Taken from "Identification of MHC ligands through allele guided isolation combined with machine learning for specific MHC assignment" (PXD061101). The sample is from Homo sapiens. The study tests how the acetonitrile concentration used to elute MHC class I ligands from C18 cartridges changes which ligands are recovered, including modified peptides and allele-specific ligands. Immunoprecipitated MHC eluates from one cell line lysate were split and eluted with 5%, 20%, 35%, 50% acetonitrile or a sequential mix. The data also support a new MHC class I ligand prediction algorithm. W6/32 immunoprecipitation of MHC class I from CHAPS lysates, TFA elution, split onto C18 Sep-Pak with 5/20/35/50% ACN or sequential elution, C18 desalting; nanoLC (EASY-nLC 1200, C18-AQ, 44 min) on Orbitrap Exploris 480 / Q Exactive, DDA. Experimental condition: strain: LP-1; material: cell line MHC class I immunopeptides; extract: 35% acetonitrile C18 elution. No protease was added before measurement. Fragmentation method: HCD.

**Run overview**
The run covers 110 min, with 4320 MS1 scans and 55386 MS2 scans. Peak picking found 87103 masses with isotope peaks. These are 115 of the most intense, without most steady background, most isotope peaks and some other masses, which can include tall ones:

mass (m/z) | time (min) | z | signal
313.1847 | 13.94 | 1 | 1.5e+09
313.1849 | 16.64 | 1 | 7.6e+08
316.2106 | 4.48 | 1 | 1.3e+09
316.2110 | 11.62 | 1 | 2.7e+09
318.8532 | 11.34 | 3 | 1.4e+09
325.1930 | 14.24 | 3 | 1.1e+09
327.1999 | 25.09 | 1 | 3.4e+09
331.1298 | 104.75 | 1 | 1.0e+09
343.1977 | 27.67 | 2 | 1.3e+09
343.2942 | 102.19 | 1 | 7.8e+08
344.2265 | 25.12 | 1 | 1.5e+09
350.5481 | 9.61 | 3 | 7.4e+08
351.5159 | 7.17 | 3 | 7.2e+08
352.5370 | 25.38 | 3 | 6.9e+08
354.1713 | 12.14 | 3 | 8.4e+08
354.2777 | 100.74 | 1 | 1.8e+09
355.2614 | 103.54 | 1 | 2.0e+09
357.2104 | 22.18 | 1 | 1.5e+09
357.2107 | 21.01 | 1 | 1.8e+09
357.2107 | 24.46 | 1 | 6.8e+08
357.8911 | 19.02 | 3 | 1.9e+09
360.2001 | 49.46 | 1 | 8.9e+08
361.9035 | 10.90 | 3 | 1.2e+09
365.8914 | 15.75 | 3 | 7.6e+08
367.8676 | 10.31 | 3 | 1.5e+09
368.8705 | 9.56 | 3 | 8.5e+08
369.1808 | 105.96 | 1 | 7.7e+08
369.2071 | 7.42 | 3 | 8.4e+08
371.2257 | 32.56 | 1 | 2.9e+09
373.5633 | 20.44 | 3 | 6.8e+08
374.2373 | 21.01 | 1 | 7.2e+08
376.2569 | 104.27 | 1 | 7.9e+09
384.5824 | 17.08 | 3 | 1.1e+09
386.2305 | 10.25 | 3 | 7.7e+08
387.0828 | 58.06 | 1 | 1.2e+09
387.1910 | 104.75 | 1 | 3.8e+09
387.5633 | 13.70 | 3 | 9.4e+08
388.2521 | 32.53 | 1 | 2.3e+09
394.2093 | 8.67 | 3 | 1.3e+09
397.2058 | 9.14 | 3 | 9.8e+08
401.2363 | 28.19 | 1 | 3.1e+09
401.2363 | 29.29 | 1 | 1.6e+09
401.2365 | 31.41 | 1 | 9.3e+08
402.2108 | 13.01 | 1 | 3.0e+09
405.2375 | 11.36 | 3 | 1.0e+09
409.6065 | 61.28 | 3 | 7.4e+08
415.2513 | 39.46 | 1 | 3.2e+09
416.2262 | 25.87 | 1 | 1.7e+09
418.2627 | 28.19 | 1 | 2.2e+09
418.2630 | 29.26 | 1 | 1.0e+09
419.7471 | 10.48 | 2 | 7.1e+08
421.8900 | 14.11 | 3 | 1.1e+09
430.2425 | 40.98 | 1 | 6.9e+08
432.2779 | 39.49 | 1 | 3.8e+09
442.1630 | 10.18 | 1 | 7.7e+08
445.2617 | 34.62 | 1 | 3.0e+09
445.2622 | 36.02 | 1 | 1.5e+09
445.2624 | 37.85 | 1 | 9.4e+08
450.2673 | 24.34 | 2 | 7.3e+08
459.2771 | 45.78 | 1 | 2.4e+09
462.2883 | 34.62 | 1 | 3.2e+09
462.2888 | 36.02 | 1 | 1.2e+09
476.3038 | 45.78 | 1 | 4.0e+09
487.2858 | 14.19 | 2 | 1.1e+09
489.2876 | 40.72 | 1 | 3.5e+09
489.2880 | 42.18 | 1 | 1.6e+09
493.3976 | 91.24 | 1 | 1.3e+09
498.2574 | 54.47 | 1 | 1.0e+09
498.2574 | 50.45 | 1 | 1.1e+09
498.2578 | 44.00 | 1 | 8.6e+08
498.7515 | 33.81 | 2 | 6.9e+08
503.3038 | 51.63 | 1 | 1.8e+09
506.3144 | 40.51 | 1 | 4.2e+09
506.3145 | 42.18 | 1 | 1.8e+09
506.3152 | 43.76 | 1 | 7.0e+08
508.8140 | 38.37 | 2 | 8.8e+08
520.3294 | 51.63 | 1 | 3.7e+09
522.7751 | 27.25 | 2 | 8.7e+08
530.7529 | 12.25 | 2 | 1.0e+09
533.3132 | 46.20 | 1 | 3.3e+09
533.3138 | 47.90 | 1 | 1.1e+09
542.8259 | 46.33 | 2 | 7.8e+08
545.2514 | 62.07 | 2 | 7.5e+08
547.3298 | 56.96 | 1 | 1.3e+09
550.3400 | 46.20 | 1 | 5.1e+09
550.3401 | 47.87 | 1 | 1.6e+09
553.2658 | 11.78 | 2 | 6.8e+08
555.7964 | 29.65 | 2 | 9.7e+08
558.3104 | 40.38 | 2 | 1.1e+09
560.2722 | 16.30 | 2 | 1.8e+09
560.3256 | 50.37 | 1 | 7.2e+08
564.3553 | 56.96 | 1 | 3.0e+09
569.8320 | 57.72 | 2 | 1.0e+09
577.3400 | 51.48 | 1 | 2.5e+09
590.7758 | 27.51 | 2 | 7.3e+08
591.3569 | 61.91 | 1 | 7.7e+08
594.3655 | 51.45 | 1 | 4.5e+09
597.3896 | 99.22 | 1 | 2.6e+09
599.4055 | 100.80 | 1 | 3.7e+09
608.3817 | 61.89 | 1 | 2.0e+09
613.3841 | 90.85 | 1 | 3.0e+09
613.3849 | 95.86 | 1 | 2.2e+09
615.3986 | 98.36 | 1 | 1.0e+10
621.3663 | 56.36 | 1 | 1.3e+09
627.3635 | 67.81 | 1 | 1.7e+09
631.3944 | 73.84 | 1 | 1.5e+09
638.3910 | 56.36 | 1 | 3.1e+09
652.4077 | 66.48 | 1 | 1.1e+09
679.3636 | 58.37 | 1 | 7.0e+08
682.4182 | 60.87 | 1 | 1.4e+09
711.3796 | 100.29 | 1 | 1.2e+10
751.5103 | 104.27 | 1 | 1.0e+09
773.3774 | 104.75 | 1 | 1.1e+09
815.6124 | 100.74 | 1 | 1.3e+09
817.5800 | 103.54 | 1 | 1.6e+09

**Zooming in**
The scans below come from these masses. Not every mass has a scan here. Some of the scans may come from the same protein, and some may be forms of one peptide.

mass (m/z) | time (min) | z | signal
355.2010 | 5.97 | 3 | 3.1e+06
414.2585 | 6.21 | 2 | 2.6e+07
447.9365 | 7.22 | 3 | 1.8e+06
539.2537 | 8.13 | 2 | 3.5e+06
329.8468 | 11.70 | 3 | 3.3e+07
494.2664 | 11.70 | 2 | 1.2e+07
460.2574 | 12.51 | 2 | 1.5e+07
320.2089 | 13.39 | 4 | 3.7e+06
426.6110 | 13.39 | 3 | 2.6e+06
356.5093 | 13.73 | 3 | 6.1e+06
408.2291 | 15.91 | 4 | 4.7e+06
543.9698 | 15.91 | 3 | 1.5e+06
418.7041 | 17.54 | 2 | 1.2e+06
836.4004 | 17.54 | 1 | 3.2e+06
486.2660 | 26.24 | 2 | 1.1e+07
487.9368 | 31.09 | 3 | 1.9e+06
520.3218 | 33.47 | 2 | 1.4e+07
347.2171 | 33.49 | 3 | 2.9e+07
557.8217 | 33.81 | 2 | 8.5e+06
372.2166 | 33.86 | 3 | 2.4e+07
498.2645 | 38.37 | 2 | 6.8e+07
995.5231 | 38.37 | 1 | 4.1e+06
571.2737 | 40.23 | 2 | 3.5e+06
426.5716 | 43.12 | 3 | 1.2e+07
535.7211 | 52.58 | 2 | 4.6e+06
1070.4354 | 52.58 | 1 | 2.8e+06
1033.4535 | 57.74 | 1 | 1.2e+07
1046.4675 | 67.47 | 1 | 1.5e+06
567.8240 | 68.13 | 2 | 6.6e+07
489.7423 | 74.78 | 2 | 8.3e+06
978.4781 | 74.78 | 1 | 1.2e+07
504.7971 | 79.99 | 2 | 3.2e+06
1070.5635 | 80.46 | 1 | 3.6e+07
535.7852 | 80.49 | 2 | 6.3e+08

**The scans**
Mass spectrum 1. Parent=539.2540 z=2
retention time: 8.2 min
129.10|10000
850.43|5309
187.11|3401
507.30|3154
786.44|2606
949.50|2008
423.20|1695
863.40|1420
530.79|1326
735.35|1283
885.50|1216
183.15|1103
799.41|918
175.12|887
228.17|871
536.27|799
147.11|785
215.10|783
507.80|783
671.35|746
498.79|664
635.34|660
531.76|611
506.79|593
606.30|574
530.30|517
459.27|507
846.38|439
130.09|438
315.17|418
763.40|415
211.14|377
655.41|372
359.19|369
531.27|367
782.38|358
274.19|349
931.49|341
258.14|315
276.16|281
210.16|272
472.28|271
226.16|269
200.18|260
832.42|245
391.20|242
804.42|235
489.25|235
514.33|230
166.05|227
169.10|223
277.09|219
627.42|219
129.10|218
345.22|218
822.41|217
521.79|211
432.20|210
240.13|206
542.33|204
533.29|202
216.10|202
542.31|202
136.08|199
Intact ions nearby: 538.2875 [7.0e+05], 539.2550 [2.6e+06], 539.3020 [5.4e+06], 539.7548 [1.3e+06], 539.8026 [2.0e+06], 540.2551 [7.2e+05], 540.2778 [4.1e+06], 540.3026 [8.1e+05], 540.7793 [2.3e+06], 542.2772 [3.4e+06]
Interpreted peaks:
m/z 175.12: y1
m/z 274.19: y2
m/z 345.22: y3
m/z 459.27: y4
m/z 606.30: y5
m/z 735.35: y6
m/z 863.40: y7
m/z 432.20: y7++
m/z 215.10: b2
m/z 542.31: y5-CH4SO
m/z 671.35: y6-CH4SO
m/z 799.41: y7-CH4SO
m/z 846.38: y7-NH3
m/z 423.20: y7-H2O++
m/z 187.11: a2
m/z 315.17: a3
Putative peptide: DVQEM(ox)NAVR (prob. 99%)
From: 5-aminolevulinate synthase, non-specific, mitochondrial (ALAS1, P13196)

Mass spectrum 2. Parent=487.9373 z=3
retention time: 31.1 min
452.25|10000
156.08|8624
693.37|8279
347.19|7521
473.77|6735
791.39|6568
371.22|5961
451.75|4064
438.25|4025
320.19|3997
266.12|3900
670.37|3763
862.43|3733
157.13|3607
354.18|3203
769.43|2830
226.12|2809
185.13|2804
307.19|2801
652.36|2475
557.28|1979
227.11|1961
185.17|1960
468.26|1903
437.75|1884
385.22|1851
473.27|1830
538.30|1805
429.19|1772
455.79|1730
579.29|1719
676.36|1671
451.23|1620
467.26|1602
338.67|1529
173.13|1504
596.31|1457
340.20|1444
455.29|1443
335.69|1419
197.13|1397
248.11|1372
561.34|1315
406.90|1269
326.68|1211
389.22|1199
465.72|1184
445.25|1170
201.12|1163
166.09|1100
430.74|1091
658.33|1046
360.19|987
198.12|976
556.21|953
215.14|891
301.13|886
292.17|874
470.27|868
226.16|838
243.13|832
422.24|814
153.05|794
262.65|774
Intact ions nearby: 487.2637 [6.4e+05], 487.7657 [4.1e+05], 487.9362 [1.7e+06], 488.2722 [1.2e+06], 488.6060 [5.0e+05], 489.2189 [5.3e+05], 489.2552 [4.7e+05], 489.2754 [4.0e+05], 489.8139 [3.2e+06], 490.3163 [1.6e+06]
Interpreted peaks:
m/z 156.08: y1
m/z 227.11: y2
m/z 340.20: y3
m/z 468.26: y4
m/z 596.31: y5
m/z 693.37: y6
m/z 347.19: y6++
m/z 445.25: y11+++
m/z 266.12: b3
m/z 429.19: b4
m/z 557.28: b5
m/z 670.37: b6
m/z 335.69: b6++
m/z 769.43: b7
m/z 385.22: b7++
m/z 451.23: y4-NH3
m/z 226.12: y4-NH3++
m/z 579.29: y5-NH3
m/z 338.67: y6-NH3++
m/z 248.11: b3-H2O
m/z 652.36: b6-H2O
m/z 326.68: b6-H2O++
m/z 354.18: internal PQQ
m/z 467.26: internal PQQL
m/z 538.30: internal PQQLA
Putative peptide: GAHYKLVPQQLAH (prob. 99%)
From: Cytochrome c oxidase subunit 5B, mitochondrial (COX5B, P10606)

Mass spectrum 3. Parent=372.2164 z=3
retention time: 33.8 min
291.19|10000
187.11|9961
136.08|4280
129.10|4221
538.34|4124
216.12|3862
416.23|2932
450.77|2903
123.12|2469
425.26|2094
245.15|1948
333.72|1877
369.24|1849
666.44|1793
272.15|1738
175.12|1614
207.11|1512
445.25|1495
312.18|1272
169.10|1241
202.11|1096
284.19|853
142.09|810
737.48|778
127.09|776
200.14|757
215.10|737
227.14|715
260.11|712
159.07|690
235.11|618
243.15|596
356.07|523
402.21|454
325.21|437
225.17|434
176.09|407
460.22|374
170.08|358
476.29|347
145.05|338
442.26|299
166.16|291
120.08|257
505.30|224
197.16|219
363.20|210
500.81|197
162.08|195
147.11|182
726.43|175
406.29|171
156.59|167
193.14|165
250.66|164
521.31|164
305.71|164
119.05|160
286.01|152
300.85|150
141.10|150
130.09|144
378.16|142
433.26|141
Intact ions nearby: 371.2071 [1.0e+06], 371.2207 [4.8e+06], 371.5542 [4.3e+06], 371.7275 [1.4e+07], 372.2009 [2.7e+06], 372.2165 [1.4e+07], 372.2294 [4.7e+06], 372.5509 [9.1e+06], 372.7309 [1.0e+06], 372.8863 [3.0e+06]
Interpreted peaks:
m/z 175.12: y1
m/z 312.18: y2
m/z 156.59: y2++
m/z 425.26: y3
m/z 538.34: y4
m/z 666.44: y5
m/z 333.72: y5++
m/z 737.48: y6
m/z 369.24: y6++
m/z 450.77: y7++
m/z 300.85: y7+++
m/z 215.10: b2
m/z 378.16: b3
m/z 521.31: y4-NH3
m/z 325.21: y5-NH3++
m/z 442.26: y7-NH3++
m/z 187.11: a2
m/z 200.14: internal AK
m/z 207.11: internal YA-CO
m/z 235.11: internal YA
m/z 363.20: internal YAK
m/z 476.29: internal YAKL
m/z 136.08: imm(Y)
Putative peptide: DVYAKLLHR (prob. 99%)
From: F-box only protein 31 (FBXO31, Q5XUX0)

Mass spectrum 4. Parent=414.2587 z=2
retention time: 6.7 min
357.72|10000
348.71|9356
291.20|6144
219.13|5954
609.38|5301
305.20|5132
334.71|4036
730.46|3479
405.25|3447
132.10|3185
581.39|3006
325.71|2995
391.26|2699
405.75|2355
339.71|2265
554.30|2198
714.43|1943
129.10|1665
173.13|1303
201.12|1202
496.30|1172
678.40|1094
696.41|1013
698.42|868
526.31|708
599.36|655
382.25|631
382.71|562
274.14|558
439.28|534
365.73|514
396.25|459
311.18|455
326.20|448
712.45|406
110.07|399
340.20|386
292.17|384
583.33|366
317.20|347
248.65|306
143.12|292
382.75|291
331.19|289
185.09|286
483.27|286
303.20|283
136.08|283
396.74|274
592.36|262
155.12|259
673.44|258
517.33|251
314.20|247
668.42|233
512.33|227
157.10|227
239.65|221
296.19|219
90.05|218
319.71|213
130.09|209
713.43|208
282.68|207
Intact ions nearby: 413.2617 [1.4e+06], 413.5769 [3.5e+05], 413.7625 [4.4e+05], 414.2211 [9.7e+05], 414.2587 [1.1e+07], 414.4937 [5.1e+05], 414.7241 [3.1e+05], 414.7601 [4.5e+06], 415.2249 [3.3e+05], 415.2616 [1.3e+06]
Interpreted peaks:
m/z 132.10: y1
m/z 219.13: y2
m/z 517.33: y5
m/z 673.44: y6
m/z 730.46: y7
m/z 365.73: y7++
m/z 311.18: b3
m/z 439.28: b4
m/z 496.30: b5
m/z 248.65: b5++
m/z 609.38: b6
m/z 305.20: b6++
m/z 696.41: b7
m/z 348.71: b7++
m/z 201.12: y2-H2O
m/z 712.45: y7-H2O
m/z 713.43: y7-NH3
m/z 239.65: b5-H2O++
m/z 592.36: b6-NH3
m/z 296.19: b6-H2O++
m/z 678.40: b7-H2O
m/z 339.71: b7-H2O++
m/z 340.20: b7-NH3++
m/z 581.39: a6
m/z 668.42: a7
m/z 405.25: prec-H2O++
m/z 405.75: prec-NH3++
Putative peptide: PGRKGISL (prob. 95%)
From: Activated RNA polymerase II transcriptional coactivator p15 (SUB1, P53999)

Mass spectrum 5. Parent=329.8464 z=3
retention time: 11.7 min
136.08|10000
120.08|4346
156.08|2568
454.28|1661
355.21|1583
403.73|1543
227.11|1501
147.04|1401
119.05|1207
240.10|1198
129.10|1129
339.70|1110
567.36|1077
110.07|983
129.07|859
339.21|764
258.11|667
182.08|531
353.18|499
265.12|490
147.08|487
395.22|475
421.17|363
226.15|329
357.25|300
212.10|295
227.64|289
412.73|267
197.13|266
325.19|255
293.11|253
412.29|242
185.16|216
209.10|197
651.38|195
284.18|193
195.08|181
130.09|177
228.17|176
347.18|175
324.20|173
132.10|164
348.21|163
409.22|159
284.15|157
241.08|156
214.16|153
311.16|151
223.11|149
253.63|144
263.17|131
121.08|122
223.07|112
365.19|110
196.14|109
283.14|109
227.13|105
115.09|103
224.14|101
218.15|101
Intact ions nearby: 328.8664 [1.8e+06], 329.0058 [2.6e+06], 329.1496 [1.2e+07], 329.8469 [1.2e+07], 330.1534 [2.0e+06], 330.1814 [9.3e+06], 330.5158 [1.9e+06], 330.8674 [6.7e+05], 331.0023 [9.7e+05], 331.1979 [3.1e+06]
Interpreted peaks:
m/z 156.08: y1
m/z 227.11: y2
m/z 355.21: y3
m/z 454.28: y4
m/z 227.64: y4++
m/z 567.36: y5
m/z 284.18: y5++
m/z 348.21: y6++
m/z 412.73: y7++
m/z 293.11: b2
m/z 421.17: b3
m/z 209.10: y2-H2O
m/z 339.70: y6-NH3++
m/z 403.73: y7-H2O++
m/z 265.12: a2
m/z 228.17: internal VK
m/z 240.10: internal EQ-H2O
m/z 258.11: internal EQ
m/z 412.29: internal IVKA
m/z 110.07: imm(H)
m/z 136.08: imm(Y)
Putative peptide: YEQIVKAH (prob. 99%)
From: Max-like protein X (MLX, Q9UH92)

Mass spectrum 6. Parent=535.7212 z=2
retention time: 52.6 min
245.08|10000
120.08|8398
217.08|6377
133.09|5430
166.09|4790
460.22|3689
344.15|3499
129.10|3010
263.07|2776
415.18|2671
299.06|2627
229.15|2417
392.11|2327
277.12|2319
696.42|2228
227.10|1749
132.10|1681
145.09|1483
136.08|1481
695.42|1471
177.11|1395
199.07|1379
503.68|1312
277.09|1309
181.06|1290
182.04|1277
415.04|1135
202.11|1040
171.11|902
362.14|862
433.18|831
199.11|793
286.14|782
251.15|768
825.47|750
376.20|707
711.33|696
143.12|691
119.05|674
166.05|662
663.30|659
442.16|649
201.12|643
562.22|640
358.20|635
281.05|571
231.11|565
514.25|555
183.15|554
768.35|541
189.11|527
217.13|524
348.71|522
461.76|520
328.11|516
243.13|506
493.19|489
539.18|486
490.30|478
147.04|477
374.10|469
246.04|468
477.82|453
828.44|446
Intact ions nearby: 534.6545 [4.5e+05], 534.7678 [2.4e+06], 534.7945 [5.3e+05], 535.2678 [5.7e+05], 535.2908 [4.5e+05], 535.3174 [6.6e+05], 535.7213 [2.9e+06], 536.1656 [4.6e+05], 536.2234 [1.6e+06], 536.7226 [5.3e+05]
Interpreted peaks:
m/z 166.09: y1
m/z 442.16: y3
m/z 245.08: b2
m/z 344.15: b3
m/z 415.18: b4
m/z 514.25: b5
m/z 277.12: y2-H2O
m/z 493.19: y4-CH4SO
m/z 539.18: y4-H2O
m/z 663.30: y6-CH4SO
m/z 217.08: a2
m/z 286.14: internal AVD
m/z 362.14: internal VDM(ox)
m/z 374.10: internal DM(ox)E-H2O
m/z 392.11: internal DM(ox)E
m/z 433.18: internal AVDM(ox)
m/z 120.08: imm(F)
Putative peptide: DEVAVDM(ox)EF (prob. 99%)
From: Eukaryotic translation initiation factor 3 subunit F (EIF3F, O00303)

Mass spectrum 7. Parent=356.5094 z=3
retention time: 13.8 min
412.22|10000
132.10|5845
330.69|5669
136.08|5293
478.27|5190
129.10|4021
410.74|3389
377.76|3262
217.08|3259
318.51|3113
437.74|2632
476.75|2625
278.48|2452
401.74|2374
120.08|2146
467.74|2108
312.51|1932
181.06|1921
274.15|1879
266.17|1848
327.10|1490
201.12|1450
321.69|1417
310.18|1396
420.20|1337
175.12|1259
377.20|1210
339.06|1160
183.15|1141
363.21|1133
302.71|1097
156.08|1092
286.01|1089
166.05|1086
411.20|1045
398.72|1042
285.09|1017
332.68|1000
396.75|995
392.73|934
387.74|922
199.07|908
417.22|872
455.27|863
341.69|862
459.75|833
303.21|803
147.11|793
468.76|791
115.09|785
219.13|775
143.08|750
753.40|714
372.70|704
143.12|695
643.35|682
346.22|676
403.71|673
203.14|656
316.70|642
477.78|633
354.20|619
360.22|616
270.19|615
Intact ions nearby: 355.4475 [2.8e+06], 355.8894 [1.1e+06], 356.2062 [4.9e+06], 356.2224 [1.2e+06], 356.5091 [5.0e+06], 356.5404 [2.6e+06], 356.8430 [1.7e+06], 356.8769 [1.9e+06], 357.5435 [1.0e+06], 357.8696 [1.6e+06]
Interpreted peaks:
m/z 132.10: y1
m/z 219.13: y2
m/z 266.17: y4++
m/z 330.69: y5++
m/z 412.22: y6++
m/z 476.75: y7++
m/z 201.12: y2-H2O
m/z 643.35: y5-NH3
m/z 321.69: y5-H2O++
m/z 403.71: y6-NH3++
m/z 467.74: y7-H2O++
m/z 217.08: a2
m/z 136.08: imm(Y)
Putative peptide: DEYERRSL (prob. 99%)
From: Msx2-interacting protein (SPEN, Q96T58)

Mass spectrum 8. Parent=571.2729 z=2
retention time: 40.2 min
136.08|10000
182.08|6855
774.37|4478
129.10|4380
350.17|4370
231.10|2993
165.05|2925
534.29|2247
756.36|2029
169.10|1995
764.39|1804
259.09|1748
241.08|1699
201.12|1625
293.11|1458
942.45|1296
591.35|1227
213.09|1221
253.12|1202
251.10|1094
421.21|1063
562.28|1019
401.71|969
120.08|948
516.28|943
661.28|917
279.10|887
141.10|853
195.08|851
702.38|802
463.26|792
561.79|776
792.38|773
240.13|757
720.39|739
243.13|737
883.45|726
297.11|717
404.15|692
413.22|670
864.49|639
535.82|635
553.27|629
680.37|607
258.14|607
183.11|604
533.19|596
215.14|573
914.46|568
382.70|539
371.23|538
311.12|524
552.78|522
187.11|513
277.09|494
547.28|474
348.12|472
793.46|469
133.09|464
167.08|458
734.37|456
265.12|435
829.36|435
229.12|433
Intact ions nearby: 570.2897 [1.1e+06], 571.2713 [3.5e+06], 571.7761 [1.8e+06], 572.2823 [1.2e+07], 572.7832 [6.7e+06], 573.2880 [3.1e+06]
Interpreted peaks:
m/z 182.08: y1
m/z 253.12: y2
m/z 350.17: y3
m/z 463.26: y4
m/z 591.35: y5
m/z 720.39: y6
m/z 883.45: y7
m/z 259.09: b2
m/z 792.38: b6
m/z 702.38: y6-H2O
m/z 241.08: b2-H2O
m/z 404.15: b3-H2O
m/z 533.19: b4-H2O
m/z 661.28: b5-H2O
m/z 774.37: b6-H2O
m/z 942.45: b8-H2O
m/z 231.10: a2
m/z 141.10: internal PA-CO
m/z 169.10: internal PA
m/z 240.13: internal EK-H2O
m/z 258.14: internal EK
m/z 265.12: internal EY-CO
m/z 293.11: internal EY
m/z 371.23: internal EKL
m/z 421.21: internal YEK
m/z 534.29: internal YEKL
m/z 136.08: imm(Y)
Putative peptide: EEYEKLPAY (prob. 99%)
From: Phosphatidate phosphatase LPIN2 (LPIN2, Q92539)

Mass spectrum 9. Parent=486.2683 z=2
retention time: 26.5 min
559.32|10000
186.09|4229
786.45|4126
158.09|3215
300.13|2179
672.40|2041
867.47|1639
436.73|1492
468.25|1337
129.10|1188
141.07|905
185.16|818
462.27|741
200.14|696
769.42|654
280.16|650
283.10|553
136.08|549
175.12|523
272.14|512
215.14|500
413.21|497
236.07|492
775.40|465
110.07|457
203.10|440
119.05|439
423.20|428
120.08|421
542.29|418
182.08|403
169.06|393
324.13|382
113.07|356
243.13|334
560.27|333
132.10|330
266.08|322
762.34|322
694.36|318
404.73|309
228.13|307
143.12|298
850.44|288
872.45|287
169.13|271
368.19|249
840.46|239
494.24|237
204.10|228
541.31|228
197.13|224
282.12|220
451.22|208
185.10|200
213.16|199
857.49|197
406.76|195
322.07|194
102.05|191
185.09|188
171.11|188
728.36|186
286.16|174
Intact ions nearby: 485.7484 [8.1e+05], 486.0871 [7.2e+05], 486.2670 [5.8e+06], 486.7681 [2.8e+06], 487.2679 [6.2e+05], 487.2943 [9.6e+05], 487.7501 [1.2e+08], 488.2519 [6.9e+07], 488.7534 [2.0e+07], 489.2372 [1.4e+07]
Interpreted peaks:
m/z 175.12: y1
m/z 462.27: y4
m/z 559.32: y5
m/z 280.16: y5++
m/z 672.40: y6
m/z 786.45: y7
m/z 186.09: b2
m/z 300.13: b3
m/z 413.21: b4
m/z 541.31: y5-H2O
m/z 542.29: y5-NH3
m/z 769.42: y7-NH3
m/z 840.46: y8-NH3
m/z 169.06: b2-NH3
m/z 282.12: b3-H2O
m/z 283.10: b3-NH3
m/z 158.09: a2
m/z 272.14: a3
m/z 185.09: internal PS
m/z 200.14: internal NL-CO
m/z 228.13: internal NL
Putative peptide: NANLPSSLR (prob. 99%)
From: E3 ubiquitin-protein ligase E3D (UBE3D, Q7Z6J8)

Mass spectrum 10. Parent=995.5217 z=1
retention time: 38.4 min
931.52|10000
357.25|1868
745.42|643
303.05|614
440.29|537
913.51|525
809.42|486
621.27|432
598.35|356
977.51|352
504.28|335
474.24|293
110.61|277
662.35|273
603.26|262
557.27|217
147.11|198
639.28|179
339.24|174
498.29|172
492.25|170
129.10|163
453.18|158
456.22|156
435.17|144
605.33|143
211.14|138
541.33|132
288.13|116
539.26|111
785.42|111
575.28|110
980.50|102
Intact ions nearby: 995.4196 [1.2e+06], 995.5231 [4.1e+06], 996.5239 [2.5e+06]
Interpreted peaks:
m/z 147.11: y1
m/z 357.25: y3
m/z 504.28: y4
m/z 605.33: y5
m/z 662.35: y6
m/z 809.42: y7
m/z 492.25: b5
m/z 639.28: b6
m/z 129.10: y1-H2O
m/z 339.24: y3-H2O
m/z 440.29: y4-CH4SO
m/z 541.33: y5-CH4SO
m/z 598.35: y6-CH4SO
m/z 745.42: y7-CH4SO
m/z 474.24: b5-H2O
m/z 575.28: b6-CH4SO
m/z 621.27: b6-H2O
m/z 785.42: b8-CH4SO
m/z 931.52: prec-CH4SO
m/z 977.51: prec-H2O
m/z 453.18: internal FGTM(ox)
Putative peptide: SVFGTM(ox)PLK (prob. 99%)
From: Exostosin-2 (EXT2, Q93063)

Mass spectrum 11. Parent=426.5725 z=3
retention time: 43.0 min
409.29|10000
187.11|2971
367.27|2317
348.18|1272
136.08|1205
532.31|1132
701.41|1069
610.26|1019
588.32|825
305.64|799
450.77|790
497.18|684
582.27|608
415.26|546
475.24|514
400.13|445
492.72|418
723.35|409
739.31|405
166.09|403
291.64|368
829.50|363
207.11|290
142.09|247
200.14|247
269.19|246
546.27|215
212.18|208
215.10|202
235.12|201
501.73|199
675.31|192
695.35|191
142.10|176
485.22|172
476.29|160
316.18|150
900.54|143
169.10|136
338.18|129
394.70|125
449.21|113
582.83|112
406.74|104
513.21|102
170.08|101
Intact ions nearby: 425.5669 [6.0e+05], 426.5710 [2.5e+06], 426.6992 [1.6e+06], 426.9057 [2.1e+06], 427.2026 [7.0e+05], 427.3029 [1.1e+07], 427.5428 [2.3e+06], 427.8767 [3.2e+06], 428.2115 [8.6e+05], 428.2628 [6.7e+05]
Relative to scan 3, the neutral mass is about 163.07 Da heavier. Recurring here: scan 3's b2. Shifted by that mass: that scan's y1 to 338.18 (y2 here), y2 to 475.24 (y3 here), y3 to 588.32 (y4 here), y4 to 701.41 (y5 here), y5 to 829.50 (y6 here).
Interpreted peaks:
m/z 338.18: y2
m/z 475.24: y3
m/z 588.32: y4
m/z 701.41: y5
m/z 829.50: y6
m/z 415.26: y6++
m/z 900.54: y7
m/z 450.77: y7++
m/z 532.31: y8++
m/z 215.10: b2
m/z 406.74: y6-NH3++
m/z 187.11: a2
m/z 476.29: internal YAKL
m/z 136.08: imm(Y)
Putative peptide: DVYAKLLHRY (prob. 99%)
From: F-box only protein 31 (FBXO31, Q5XUX0)

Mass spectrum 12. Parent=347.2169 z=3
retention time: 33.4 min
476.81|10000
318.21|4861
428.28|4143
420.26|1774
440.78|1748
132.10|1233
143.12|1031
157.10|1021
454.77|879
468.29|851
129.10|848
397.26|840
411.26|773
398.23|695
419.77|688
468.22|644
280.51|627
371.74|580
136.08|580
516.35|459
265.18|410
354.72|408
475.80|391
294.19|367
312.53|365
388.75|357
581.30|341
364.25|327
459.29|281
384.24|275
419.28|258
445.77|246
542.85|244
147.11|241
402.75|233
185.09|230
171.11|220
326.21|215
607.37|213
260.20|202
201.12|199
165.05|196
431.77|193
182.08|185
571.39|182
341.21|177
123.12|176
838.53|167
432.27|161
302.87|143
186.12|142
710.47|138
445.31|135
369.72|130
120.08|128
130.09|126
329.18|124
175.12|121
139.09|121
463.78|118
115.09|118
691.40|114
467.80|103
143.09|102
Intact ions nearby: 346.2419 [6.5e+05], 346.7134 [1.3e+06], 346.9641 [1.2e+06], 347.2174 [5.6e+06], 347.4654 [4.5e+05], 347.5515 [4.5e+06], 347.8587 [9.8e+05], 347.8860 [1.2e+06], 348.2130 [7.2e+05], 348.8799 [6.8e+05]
Interpreted peaks:
m/z 132.10: y1
m/z 571.39: y5
m/z 364.25: y6++
m/z 428.28: y7++
m/z 476.81: y8++
m/z 318.21: y8+++
m/z 185.09: b2
m/z 369.72: b6++
m/z 398.23: b7++
m/z 454.77: b8++
m/z 710.47: y6-NH3
m/z 838.53: y7-NH3
m/z 419.77: y7-NH3++
m/z 468.29: y8-NH3++
m/z 445.77: b8-H2O++
m/z 157.10: a2
m/z 341.21: prec-H2O+++
m/z 143.12: internal GL-CO
m/z 171.11: internal GL
Putative peptide: SPQRLRGLL (prob. 99%)
From: Collagen triple helix repeat-containing protein 1 (CTHRC1, Q96CG8)

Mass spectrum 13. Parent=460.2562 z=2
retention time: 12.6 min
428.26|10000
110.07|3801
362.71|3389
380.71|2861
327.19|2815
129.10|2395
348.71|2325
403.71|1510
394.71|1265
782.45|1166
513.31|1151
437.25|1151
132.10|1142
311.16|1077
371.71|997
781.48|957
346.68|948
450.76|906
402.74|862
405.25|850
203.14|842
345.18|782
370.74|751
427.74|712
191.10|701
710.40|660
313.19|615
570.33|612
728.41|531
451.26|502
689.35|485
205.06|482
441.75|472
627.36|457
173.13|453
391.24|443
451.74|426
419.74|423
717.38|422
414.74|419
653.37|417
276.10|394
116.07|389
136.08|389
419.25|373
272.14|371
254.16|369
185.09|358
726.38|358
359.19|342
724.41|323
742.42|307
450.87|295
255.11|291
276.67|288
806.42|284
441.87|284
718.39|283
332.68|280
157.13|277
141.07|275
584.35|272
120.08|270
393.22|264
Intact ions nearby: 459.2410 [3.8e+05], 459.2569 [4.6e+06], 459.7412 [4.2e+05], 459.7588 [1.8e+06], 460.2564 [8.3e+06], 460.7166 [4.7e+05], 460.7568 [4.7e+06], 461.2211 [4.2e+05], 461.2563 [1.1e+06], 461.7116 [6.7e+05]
Interpreted peaks:
m/z 132.10: y1
m/z 203.14: y2
m/z 402.74: y7++
m/z 272.14: b2
m/z 513.31: b4
m/z 570.33: b5
m/z 717.38: b6
m/z 359.19: b6++
m/z 394.71: b7++
m/z 370.74: y7-CH4SO++
m/z 255.11: b2-NH3
m/z 276.67: b5-H2O++
m/z 653.37: b6-CH4SO
m/z 724.41: b7-CH4SO
m/z 428.26: prec-CH4SO++
m/z 451.74: prec-NH3++
Putative peptide: DRLKGM(ox)AL (prob. 90%)
From: Msx2-interacting protein (SPEN, Q96T58)

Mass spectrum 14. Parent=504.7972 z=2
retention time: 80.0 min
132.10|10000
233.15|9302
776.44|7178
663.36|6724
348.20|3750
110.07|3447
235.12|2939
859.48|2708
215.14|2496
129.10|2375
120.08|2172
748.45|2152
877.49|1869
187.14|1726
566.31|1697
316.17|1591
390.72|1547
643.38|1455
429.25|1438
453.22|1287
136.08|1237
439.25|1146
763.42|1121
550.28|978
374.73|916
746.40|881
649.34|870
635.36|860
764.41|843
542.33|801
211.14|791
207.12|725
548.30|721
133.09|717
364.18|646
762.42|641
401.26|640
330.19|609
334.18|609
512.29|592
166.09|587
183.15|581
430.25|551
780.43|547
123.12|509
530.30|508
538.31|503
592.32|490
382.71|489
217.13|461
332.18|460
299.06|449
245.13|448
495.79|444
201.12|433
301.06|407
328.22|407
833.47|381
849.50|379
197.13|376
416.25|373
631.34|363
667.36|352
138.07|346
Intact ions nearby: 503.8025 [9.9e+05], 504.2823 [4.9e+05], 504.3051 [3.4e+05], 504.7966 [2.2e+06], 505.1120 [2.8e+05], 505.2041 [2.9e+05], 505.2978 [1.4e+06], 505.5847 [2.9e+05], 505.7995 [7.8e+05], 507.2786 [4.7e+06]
Interpreted peaks:
m/z 132.10: y1
m/z 233.15: y2
m/z 211.14: b2
m/z 348.20: b3
m/z 592.32: b5
m/z 663.36: b6
m/z 332.18: b6++
m/z 776.44: b7
m/z 877.49: b8
m/z 439.25: b8++
m/z 215.14: y2-H2O
m/z 328.22: y3-H2O
m/z 643.38: y6-H2O
m/z 780.43: y7-H2O
m/z 390.72: y7-H2O++
m/z 330.19: b3-H2O
m/z 859.48: b8-H2O
m/z 430.25: b8-H2O++
m/z 183.15: a2
m/z 635.36: a6
m/z 748.45: a7
m/z 849.50: a8
m/z 495.79: prec-H2O++
m/z 207.12: internal PH-CO
m/z 217.13: internal PF-CO
m/z 235.12: internal PH
m/z 245.13: internal PF
m/z 316.17: internal PFA
m/z 429.25: internal PFAI
m/z 453.22: internal HPFA
m/z 530.30: internal PFAIT
m/z 550.28: internal PHPFA
m/z 110.07: imm(H)
m/z 120.08: imm(F)
Putative peptide: LPHPFAITI (prob. 50%) or LPHPFALTL (prob. 50%)
From: Low-density lipoprotein receptor-related protein 2 (LRP2, P98164) (or a close relative)

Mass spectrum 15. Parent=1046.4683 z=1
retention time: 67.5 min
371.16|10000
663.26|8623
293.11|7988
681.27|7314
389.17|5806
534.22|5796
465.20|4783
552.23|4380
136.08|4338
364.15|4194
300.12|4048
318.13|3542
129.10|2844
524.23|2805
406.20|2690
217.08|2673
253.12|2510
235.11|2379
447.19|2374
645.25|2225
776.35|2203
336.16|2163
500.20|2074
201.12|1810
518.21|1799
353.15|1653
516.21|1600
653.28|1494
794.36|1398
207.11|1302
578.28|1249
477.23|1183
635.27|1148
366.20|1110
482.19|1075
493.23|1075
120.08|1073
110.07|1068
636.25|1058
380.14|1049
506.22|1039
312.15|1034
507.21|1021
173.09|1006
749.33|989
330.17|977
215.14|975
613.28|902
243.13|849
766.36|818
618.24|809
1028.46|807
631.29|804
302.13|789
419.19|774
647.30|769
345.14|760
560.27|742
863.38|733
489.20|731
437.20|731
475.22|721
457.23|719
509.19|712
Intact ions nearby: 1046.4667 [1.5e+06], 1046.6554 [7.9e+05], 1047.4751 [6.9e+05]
Interpreted peaks:
m/z 253.12: y2
m/z 366.20: y3
m/z 217.08: b2
m/z 318.13: b3
m/z 389.17: b4
m/z 552.23: b5
m/z 681.27: b6
m/z 794.36: b7
m/z 235.11: y2-H2O
m/z 477.23: y4-H2O
m/z 371.16: b4-H2O
m/z 534.22: b5-H2O
m/z 663.26: b6-H2O
m/z 776.35: b7-H2O
m/z 863.38: b8-H2O
m/z 524.23: a5
m/z 653.28: a6
m/z 766.36: a7
m/z 1028.46: prec-H2O
m/z 173.09: internal TA
m/z 201.12: internal IS
m/z 215.14: internal EI-CO
m/z 243.13: internal EI
m/z 293.11: internal YE
m/z 302.13: internal ETA
m/z 312.15: internal EIS-H2O
m/z 330.17: internal EIS
m/z 336.16: internal TAY
m/z 364.15: internal AYE
m/z 406.20: internal YEI
m/z 465.20: internal ETAY
m/z 493.23: internal YEIS
m/z 120.08: imm(F)
m/z 136.08: imm(Y)
Putative peptide: SETAYEISF (prob. 99%)
From: Alpha-mannosidase 2 (MAN2A1, Q16706)

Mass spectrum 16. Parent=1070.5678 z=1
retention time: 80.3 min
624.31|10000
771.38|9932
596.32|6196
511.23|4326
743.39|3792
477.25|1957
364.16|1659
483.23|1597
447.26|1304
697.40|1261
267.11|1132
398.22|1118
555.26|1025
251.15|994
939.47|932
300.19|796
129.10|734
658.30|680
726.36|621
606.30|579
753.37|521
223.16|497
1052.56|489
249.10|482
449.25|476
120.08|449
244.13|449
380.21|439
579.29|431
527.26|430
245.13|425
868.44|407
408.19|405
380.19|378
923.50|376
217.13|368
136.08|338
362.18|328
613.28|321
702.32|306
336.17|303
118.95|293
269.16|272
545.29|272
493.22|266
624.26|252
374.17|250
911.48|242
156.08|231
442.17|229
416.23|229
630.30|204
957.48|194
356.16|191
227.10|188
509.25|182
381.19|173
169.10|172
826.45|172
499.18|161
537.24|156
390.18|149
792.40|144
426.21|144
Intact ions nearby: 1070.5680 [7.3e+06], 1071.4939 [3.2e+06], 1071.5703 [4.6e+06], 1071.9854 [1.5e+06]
Interpreted peaks:
m/z 300.19: y3
m/z 447.26: y4
m/z 697.40: y6
m/z 923.50: y8
m/z 245.13: b2
m/z 374.17: b3
m/z 511.23: b4
m/z 624.31: b5
m/z 771.38: b6
m/z 868.44: b7
m/z 939.47: b8
m/z 493.22: b4-H2O
m/z 606.30: b5-H2O
m/z 753.37: b6-H2O
m/z 217.13: a2
m/z 483.23: a4
m/z 596.32: a5
m/z 743.39: a6
m/z 911.48: a8
m/z 1052.56: prec-H2O
m/z 169.10: internal PA
m/z 223.16: internal HI-CO
m/z 227.10: internal PE
m/z 249.10: internal EH-H2O
m/z 251.15: internal HI
m/z 267.11: internal EH
m/z 362.18: internal EHI-H2O
m/z 364.16: internal PEH
m/z 380.19: internal EHI
m/z 398.22: internal HIF
m/z 477.25: internal PEHI
m/z 527.26: internal EHIF
m/z 120.08: imm(F)
Putative peptide: FPEHIFPAL (prob. 99%)
From: Actin-related protein 2 (ACTR2, P61160)

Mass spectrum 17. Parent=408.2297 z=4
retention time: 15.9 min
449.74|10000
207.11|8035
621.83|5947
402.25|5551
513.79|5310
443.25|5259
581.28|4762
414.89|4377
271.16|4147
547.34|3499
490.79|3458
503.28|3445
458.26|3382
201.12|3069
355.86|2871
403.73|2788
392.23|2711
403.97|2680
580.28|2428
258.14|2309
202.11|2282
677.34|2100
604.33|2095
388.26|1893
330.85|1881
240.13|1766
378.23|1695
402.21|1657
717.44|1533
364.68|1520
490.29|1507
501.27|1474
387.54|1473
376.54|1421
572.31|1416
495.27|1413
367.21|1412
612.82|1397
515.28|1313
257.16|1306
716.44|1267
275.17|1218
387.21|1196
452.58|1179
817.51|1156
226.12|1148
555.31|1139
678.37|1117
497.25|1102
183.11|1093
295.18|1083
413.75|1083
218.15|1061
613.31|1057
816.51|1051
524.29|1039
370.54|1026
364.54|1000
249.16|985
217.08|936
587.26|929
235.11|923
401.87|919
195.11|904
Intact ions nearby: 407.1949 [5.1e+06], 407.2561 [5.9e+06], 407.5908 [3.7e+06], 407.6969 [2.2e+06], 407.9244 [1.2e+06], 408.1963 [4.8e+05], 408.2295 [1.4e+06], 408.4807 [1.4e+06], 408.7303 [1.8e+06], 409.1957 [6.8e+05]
Interpreted peaks:
m/z 275.17: y2
m/z 388.26: y3
m/z 503.28: y4
m/z 604.33: y5
m/z 402.21: y10+++
m/z 271.16: b4++
m/z 392.23: b6++
m/z 449.74: b7++
m/z 513.79: b8++
m/z 376.54: b9+++
m/z 621.83: b10++
m/z 414.89: b10+++
m/z 678.37: b11++
m/z 452.58: b11+++
m/z 495.27: b12+++
m/z 257.16: y2-H2O
m/z 258.14: y2-NH3
m/z 524.29: b4-NH3
m/z 555.31: b9-H2O++
m/z 612.82: b10-H2O++
m/z 613.31: b10-NH3++
m/z 403.73: prec-H2O++++
m/z 403.97: prec-NH3++++
m/z 217.08: internal TD
Putative peptide: RIRDLEDKTDIQK (prob. 99%)
From: Janus kinase and microtubule-interacting protein 2 (JAKMIP2, Q96AA8)

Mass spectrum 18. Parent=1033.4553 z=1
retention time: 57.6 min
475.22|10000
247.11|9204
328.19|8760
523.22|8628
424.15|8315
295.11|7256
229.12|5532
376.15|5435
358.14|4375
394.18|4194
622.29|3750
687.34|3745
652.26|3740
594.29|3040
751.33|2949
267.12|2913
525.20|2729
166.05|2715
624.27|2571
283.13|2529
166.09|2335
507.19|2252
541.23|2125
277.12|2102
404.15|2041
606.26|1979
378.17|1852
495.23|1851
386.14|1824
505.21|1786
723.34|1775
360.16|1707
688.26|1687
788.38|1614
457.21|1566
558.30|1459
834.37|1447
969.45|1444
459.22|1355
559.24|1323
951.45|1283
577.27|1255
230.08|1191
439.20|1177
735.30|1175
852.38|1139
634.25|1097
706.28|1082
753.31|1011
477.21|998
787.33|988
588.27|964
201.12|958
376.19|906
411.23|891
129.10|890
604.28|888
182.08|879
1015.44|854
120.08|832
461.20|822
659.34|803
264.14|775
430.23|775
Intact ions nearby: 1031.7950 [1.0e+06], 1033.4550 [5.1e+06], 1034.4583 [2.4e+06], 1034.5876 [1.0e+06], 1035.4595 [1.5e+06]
Interpreted peaks:
m/z 182.08: y1
m/z 283.13: y2
m/z 559.24: y4
m/z 706.28: y5
m/z 229.12: b2
m/z 328.19: b3
m/z 475.22: b4
m/z 622.29: b5
m/z 751.33: b6
m/z 852.38: b7
m/z 541.23: y4-H2O
m/z 688.26: y5-H2O
m/z 787.33: y6-H2O
m/z 411.23: b4-CH4SO
m/z 457.21: b4-H2O
m/z 558.30: b5-CH4SO
m/z 604.28: b5-H2O
m/z 687.34: b6-CH4SO
m/z 788.38: b7-CH4SO
m/z 834.37: b7-H2O
m/z 201.12: a2
m/z 594.29: a5
m/z 723.34: a6
m/z 969.45: prec-CH4SO
m/z 1015.44: prec-H2O
m/z 358.14: internal EVM(ox)-H2O
m/z 360.16: internal FET-H2O
m/z 376.15: internal EVM(ox)
m/z 378.17: internal FET
m/z 394.18: internal VM(ox)F
m/z 424.15: internal M(ox)FE
m/z 523.22: internal EVM(ox)F
m/z 525.20: internal M(ox)FET
m/z 120.08: imm(F)
Putative peptide: VEVM(ox)FETY (prob. 99%)
From: Actin-related protein 2 (ACTR2, P61160)

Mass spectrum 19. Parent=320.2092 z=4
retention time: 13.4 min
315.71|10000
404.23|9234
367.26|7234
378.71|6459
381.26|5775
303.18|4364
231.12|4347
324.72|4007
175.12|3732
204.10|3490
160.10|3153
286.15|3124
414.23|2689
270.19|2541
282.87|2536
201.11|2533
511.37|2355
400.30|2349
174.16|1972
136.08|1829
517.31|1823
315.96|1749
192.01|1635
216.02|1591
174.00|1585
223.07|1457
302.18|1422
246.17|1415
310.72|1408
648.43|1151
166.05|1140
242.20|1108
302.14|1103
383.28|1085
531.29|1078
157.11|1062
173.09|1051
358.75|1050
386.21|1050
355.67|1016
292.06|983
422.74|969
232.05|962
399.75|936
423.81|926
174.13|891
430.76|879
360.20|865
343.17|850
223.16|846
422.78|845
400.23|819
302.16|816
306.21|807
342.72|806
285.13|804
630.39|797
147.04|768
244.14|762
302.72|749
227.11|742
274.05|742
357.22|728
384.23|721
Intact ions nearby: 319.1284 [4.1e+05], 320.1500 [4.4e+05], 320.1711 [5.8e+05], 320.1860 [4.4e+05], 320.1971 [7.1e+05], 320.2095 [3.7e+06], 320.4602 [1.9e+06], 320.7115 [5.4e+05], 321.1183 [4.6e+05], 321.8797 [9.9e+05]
Interpreted peaks:
m/z 175.12: y1
m/z 303.18: y2
m/z 404.23: y3
m/z 517.31: y4
m/z 630.39: y5
m/z 384.23: y6++
m/z 270.19: b2
m/z 383.28: b3
m/z 511.37: b4
m/z 648.43: b5
m/z 324.72: b5++
m/z 381.26: b6++
m/z 157.11: y1-H2O
m/z 286.15: y2-NH3
m/z 386.21: y3-H2O
m/z 315.71: b5-H2O++
m/z 242.20: a2
Putative peptide: RILKHILTQR (prob. 99%)
From: DNA polymerase alpha subunit B (POLA2, Q14181)

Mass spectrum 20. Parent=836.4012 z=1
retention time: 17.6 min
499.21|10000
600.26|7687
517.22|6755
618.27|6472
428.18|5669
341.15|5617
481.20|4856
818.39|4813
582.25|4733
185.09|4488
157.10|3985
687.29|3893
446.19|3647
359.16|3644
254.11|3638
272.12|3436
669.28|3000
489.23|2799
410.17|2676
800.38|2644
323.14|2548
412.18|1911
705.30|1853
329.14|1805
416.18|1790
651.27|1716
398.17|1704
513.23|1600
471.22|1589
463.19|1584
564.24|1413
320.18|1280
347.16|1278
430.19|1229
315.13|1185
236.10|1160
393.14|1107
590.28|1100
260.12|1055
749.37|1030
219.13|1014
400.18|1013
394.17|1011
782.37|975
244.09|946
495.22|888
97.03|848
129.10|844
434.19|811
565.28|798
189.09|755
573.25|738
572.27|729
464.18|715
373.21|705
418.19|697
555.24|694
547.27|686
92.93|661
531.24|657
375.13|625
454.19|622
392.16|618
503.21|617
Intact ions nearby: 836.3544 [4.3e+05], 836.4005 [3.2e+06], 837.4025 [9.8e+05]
Interpreted peaks:
m/z 219.13: y2
m/z 320.18: y3
m/z 565.28: y6
m/z 749.37: y8
m/z 185.09: b2
m/z 272.12: b3
m/z 359.16: b4
m/z 446.19: b5
m/z 517.22: b6
m/z 618.27: b7
m/z 705.30: b8
m/z 373.21: y4-H2O
m/z 547.27: y6-H2O
m/z 341.15: b4-H2O
m/z 428.18: b5-H2O
m/z 499.21: b6-H2O
m/z 600.26: b7-H2O
m/z 687.29: b8-H2O
m/z 157.10: a2
m/z 418.19: a5
m/z 489.23: a6
m/z 590.28: a7
m/z 818.39: prec-H2O
m/z 189.09: internal TS
m/z 260.12: internal SAT
m/z 347.16: internal SSAT
m/z 430.19: internal PSSSA
m/z 531.24: internal PSSSAT
Putative peptide: SPSSSATSL (prob. 99%)
From: ADP-ribosylation factor-binding protein GGA1 (GGA1, Q9UJY5)

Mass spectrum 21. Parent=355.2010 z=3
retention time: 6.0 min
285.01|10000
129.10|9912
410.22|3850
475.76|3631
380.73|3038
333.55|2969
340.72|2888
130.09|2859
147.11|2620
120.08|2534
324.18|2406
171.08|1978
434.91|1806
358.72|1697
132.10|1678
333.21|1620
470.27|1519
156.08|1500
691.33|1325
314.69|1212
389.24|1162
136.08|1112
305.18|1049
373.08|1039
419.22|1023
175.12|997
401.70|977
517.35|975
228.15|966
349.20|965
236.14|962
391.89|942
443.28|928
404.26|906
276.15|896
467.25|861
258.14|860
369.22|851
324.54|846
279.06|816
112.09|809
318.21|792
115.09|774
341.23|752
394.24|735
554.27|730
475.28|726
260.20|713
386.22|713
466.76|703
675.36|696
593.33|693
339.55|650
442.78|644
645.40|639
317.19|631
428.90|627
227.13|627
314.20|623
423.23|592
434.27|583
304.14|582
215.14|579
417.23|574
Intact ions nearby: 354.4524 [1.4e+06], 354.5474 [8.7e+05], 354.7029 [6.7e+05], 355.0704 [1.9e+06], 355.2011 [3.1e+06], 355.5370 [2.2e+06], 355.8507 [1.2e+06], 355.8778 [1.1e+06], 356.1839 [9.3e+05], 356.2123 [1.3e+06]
Interpreted peaks:
m/z 147.11: y1
m/z 276.15: y2
m/z 389.24: y3
m/z 593.33: y5
m/z 228.15: b2
m/z 236.14: b4++
m/z 675.36: b6
m/z 129.10: y1-H2O
m/z 130.09: y1-NH3
m/z 258.14: y2-H2O
m/z 691.33: y6-NH3
m/z 410.22: y7-NH3++
m/z 227.13: b4-H2O++
m/z 349.20: prec-H2O+++
m/z 112.09: imm(R-NH3)
m/z 120.08: imm(F)
Putative peptide: RAKDGFLEK (prob. 99%)
From: Vacuolar protein sorting-associated protein 54 (VPS54, Q9P1Q0)

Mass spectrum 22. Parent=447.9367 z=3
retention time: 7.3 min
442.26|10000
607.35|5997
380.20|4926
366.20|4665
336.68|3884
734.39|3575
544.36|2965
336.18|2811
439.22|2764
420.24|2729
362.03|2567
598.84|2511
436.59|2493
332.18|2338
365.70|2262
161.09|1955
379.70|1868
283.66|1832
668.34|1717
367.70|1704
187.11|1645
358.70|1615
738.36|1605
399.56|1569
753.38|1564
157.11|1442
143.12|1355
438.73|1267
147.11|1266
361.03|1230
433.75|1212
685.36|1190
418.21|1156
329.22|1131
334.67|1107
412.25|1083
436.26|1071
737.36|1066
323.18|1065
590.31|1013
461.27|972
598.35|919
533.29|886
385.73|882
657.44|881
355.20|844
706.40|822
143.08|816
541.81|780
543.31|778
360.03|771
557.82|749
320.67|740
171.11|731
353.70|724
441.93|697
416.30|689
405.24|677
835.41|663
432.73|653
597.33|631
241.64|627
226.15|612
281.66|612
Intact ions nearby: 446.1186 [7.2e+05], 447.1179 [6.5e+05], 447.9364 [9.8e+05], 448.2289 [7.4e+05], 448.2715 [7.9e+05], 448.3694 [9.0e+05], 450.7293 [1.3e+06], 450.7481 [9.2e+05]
Interpreted peaks:
m/z 147.11: y1
m/z 416.30: y3
m/z 544.36: y4
m/z 657.44: y5
m/z 329.22: y5++
m/z 557.82: y9++
m/z 607.35: y10++
m/z 405.24: y10+++
m/z 685.36: b6
m/z 541.81: b9++
m/z 598.35: b10++
m/z 598.84: y10-NH3++
m/z 241.64: b4-NH3++
m/z 668.34: b6-NH3
m/z 334.67: b6-NH3++
m/z 533.29: b9-NH3++
m/z 441.93: prec-H2O+++
m/z 442.26: prec-NH3+++
Putative peptide: KVRDGEIQRLK (prob. 99%)
From: Janus kinase and microtubule-interacting protein 2 (JAKMIP2, Q96AA8)

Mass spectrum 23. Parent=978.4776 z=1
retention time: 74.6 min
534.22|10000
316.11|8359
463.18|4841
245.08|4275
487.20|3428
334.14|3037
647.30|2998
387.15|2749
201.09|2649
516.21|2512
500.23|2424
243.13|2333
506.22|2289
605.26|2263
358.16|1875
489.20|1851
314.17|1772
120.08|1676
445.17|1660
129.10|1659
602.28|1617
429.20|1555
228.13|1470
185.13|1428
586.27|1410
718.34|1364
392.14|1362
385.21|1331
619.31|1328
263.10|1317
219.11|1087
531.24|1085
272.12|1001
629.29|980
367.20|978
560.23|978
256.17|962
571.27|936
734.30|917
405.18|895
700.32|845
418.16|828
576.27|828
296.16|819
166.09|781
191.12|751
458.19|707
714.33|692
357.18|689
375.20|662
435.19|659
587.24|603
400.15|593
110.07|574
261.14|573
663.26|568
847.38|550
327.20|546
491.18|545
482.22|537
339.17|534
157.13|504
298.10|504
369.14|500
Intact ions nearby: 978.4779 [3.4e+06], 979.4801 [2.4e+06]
Interpreted peaks:
m/z 261.14: y2
m/z 219.11: b2
m/z 334.14: b3
m/z 463.18: b4
m/z 534.22: b5
m/z 647.30: b6
m/z 718.34: b7
m/z 847.38: b8
m/z 243.13: y2-H2O
m/z 314.17: y3-H2O
m/z 445.17: b4-H2O
m/z 516.21: b5-H2O
m/z 629.29: b6-H2O
m/z 700.32: b7-H2O
m/z 191.12: a2
m/z 435.19: a4
m/z 506.22: a5
m/z 619.31: a6
m/z 256.17: internal AIA
m/z 298.10: internal DEA-H2O
m/z 316.11: internal DEA
m/z 385.21: internal EAIA
m/z 392.14: internal FDE
m/z 429.20: internal DEAI
m/z 120.08: imm(F)
Putative peptide: AFDEAIAEL (prob. 95%)
From: 14-3-3 protein zeta/delta (YWHAZ, P63104) (or a close relative)

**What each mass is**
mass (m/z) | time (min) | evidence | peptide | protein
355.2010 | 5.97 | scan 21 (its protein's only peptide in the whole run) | RAKDGFLEK | VPS54 (rests on one peptide)
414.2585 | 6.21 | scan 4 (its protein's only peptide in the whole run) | PGRKGISL | SUB1 (rests on one peptide)
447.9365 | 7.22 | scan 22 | KVRDGEIQRLK | JAKMIP2
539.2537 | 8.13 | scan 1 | DVQEM(ox)NAVR | ALAS1
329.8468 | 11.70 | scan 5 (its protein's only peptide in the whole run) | YEQIVKAH | MLX (rests on one peptide)
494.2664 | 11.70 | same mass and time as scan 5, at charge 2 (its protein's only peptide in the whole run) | YEQIVKAH | MLX (rests on one peptide)
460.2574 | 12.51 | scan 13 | DRLKGM(ox)AL | SPEN
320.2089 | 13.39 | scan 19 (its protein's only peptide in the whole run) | RILKHILTQR | POLA2 (rests on one peptide)
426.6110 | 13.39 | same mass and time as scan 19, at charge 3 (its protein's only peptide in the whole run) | RILKHILTQR | POLA2 (rests on one peptide)
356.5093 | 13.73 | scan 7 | DEYERRSL | SPEN
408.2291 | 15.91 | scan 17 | RIRDLEDKTDIQK | JAKMIP2
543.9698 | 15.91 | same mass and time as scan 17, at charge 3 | RIRDLEDKTDIQK | JAKMIP2
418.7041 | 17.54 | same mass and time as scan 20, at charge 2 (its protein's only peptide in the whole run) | SPSSSATSL | GGA1 (rests on one peptide)
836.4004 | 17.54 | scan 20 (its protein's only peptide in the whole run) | SPSSSATSL | GGA1 (rests on one peptide)
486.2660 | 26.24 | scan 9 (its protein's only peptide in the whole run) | NANLPSSLR | UBE3D (rests on one peptide)
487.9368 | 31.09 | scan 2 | GAHYKLVPQQLAH | COX5B
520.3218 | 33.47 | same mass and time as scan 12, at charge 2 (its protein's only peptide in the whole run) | SPQRLRGLL | CTHRC1 (rests on one peptide)
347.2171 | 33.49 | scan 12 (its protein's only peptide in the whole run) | SPQRLRGLL | CTHRC1 (rests on one peptide)
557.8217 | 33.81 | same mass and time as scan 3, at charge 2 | DVYAKLLHR | FBXO31
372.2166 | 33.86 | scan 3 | DVYAKLLHR | FBXO31
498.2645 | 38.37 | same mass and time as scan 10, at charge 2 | SVFGTM(ox)PLK | EXT2
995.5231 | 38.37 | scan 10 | SVFGTM(ox)PLK | EXT2
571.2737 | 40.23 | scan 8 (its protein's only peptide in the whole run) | EEYEKLPAY | LPIN2 (rests on one peptide)
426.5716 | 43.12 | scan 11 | DVYAKLLHRY | FBXO31
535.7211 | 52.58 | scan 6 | DEVAVDM(ox)EF | EIF3F
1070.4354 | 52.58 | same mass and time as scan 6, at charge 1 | DEVAVDM(ox)EF | EIF3F
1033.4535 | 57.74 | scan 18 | VEVM(ox)FETY | ACTR2
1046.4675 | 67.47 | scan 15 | SETAYEISF | MAN2A1
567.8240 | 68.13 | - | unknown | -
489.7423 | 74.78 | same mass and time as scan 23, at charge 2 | AFDEAIAEL | YWHAZ (or a close relative)
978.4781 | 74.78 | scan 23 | AFDEAIAEL | YWHAZ (or a close relative)
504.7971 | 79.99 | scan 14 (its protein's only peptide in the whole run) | LPHPFAITI (I or L uncertain) | LRP2 (or a close relative) (rests on one peptide)
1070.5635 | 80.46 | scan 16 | FPEHIFPAL | ACTR2
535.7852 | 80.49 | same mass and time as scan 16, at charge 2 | FPEHIFPAL | ACTR2

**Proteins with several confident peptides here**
- Scans 3 and 11: 2 peptides of F-box only protein 31 (FBXO31, Q5XUX0). These scans cover residues 133-142 of its 539 residues.
- Scans 7 and 13: 2 peptides of Msx2-interacting protein (SPEN, Q96T58). These scans cover residues 549-556 and 1200-1207 of its 3664 residues.
- Scans 16 and 18: 2 peptides of Actin-related protein 2 (ACTR2, P61160). These scans cover residues 27-35 and 124-131 of its 394 residues.
- Scans 17 and 22: 2 peptides of Janus kinase and microtubule-interacting protein 2 (JAKMIP2, Q96AA8). These scans cover residues 105-115 and 783-795 of its 810 residues.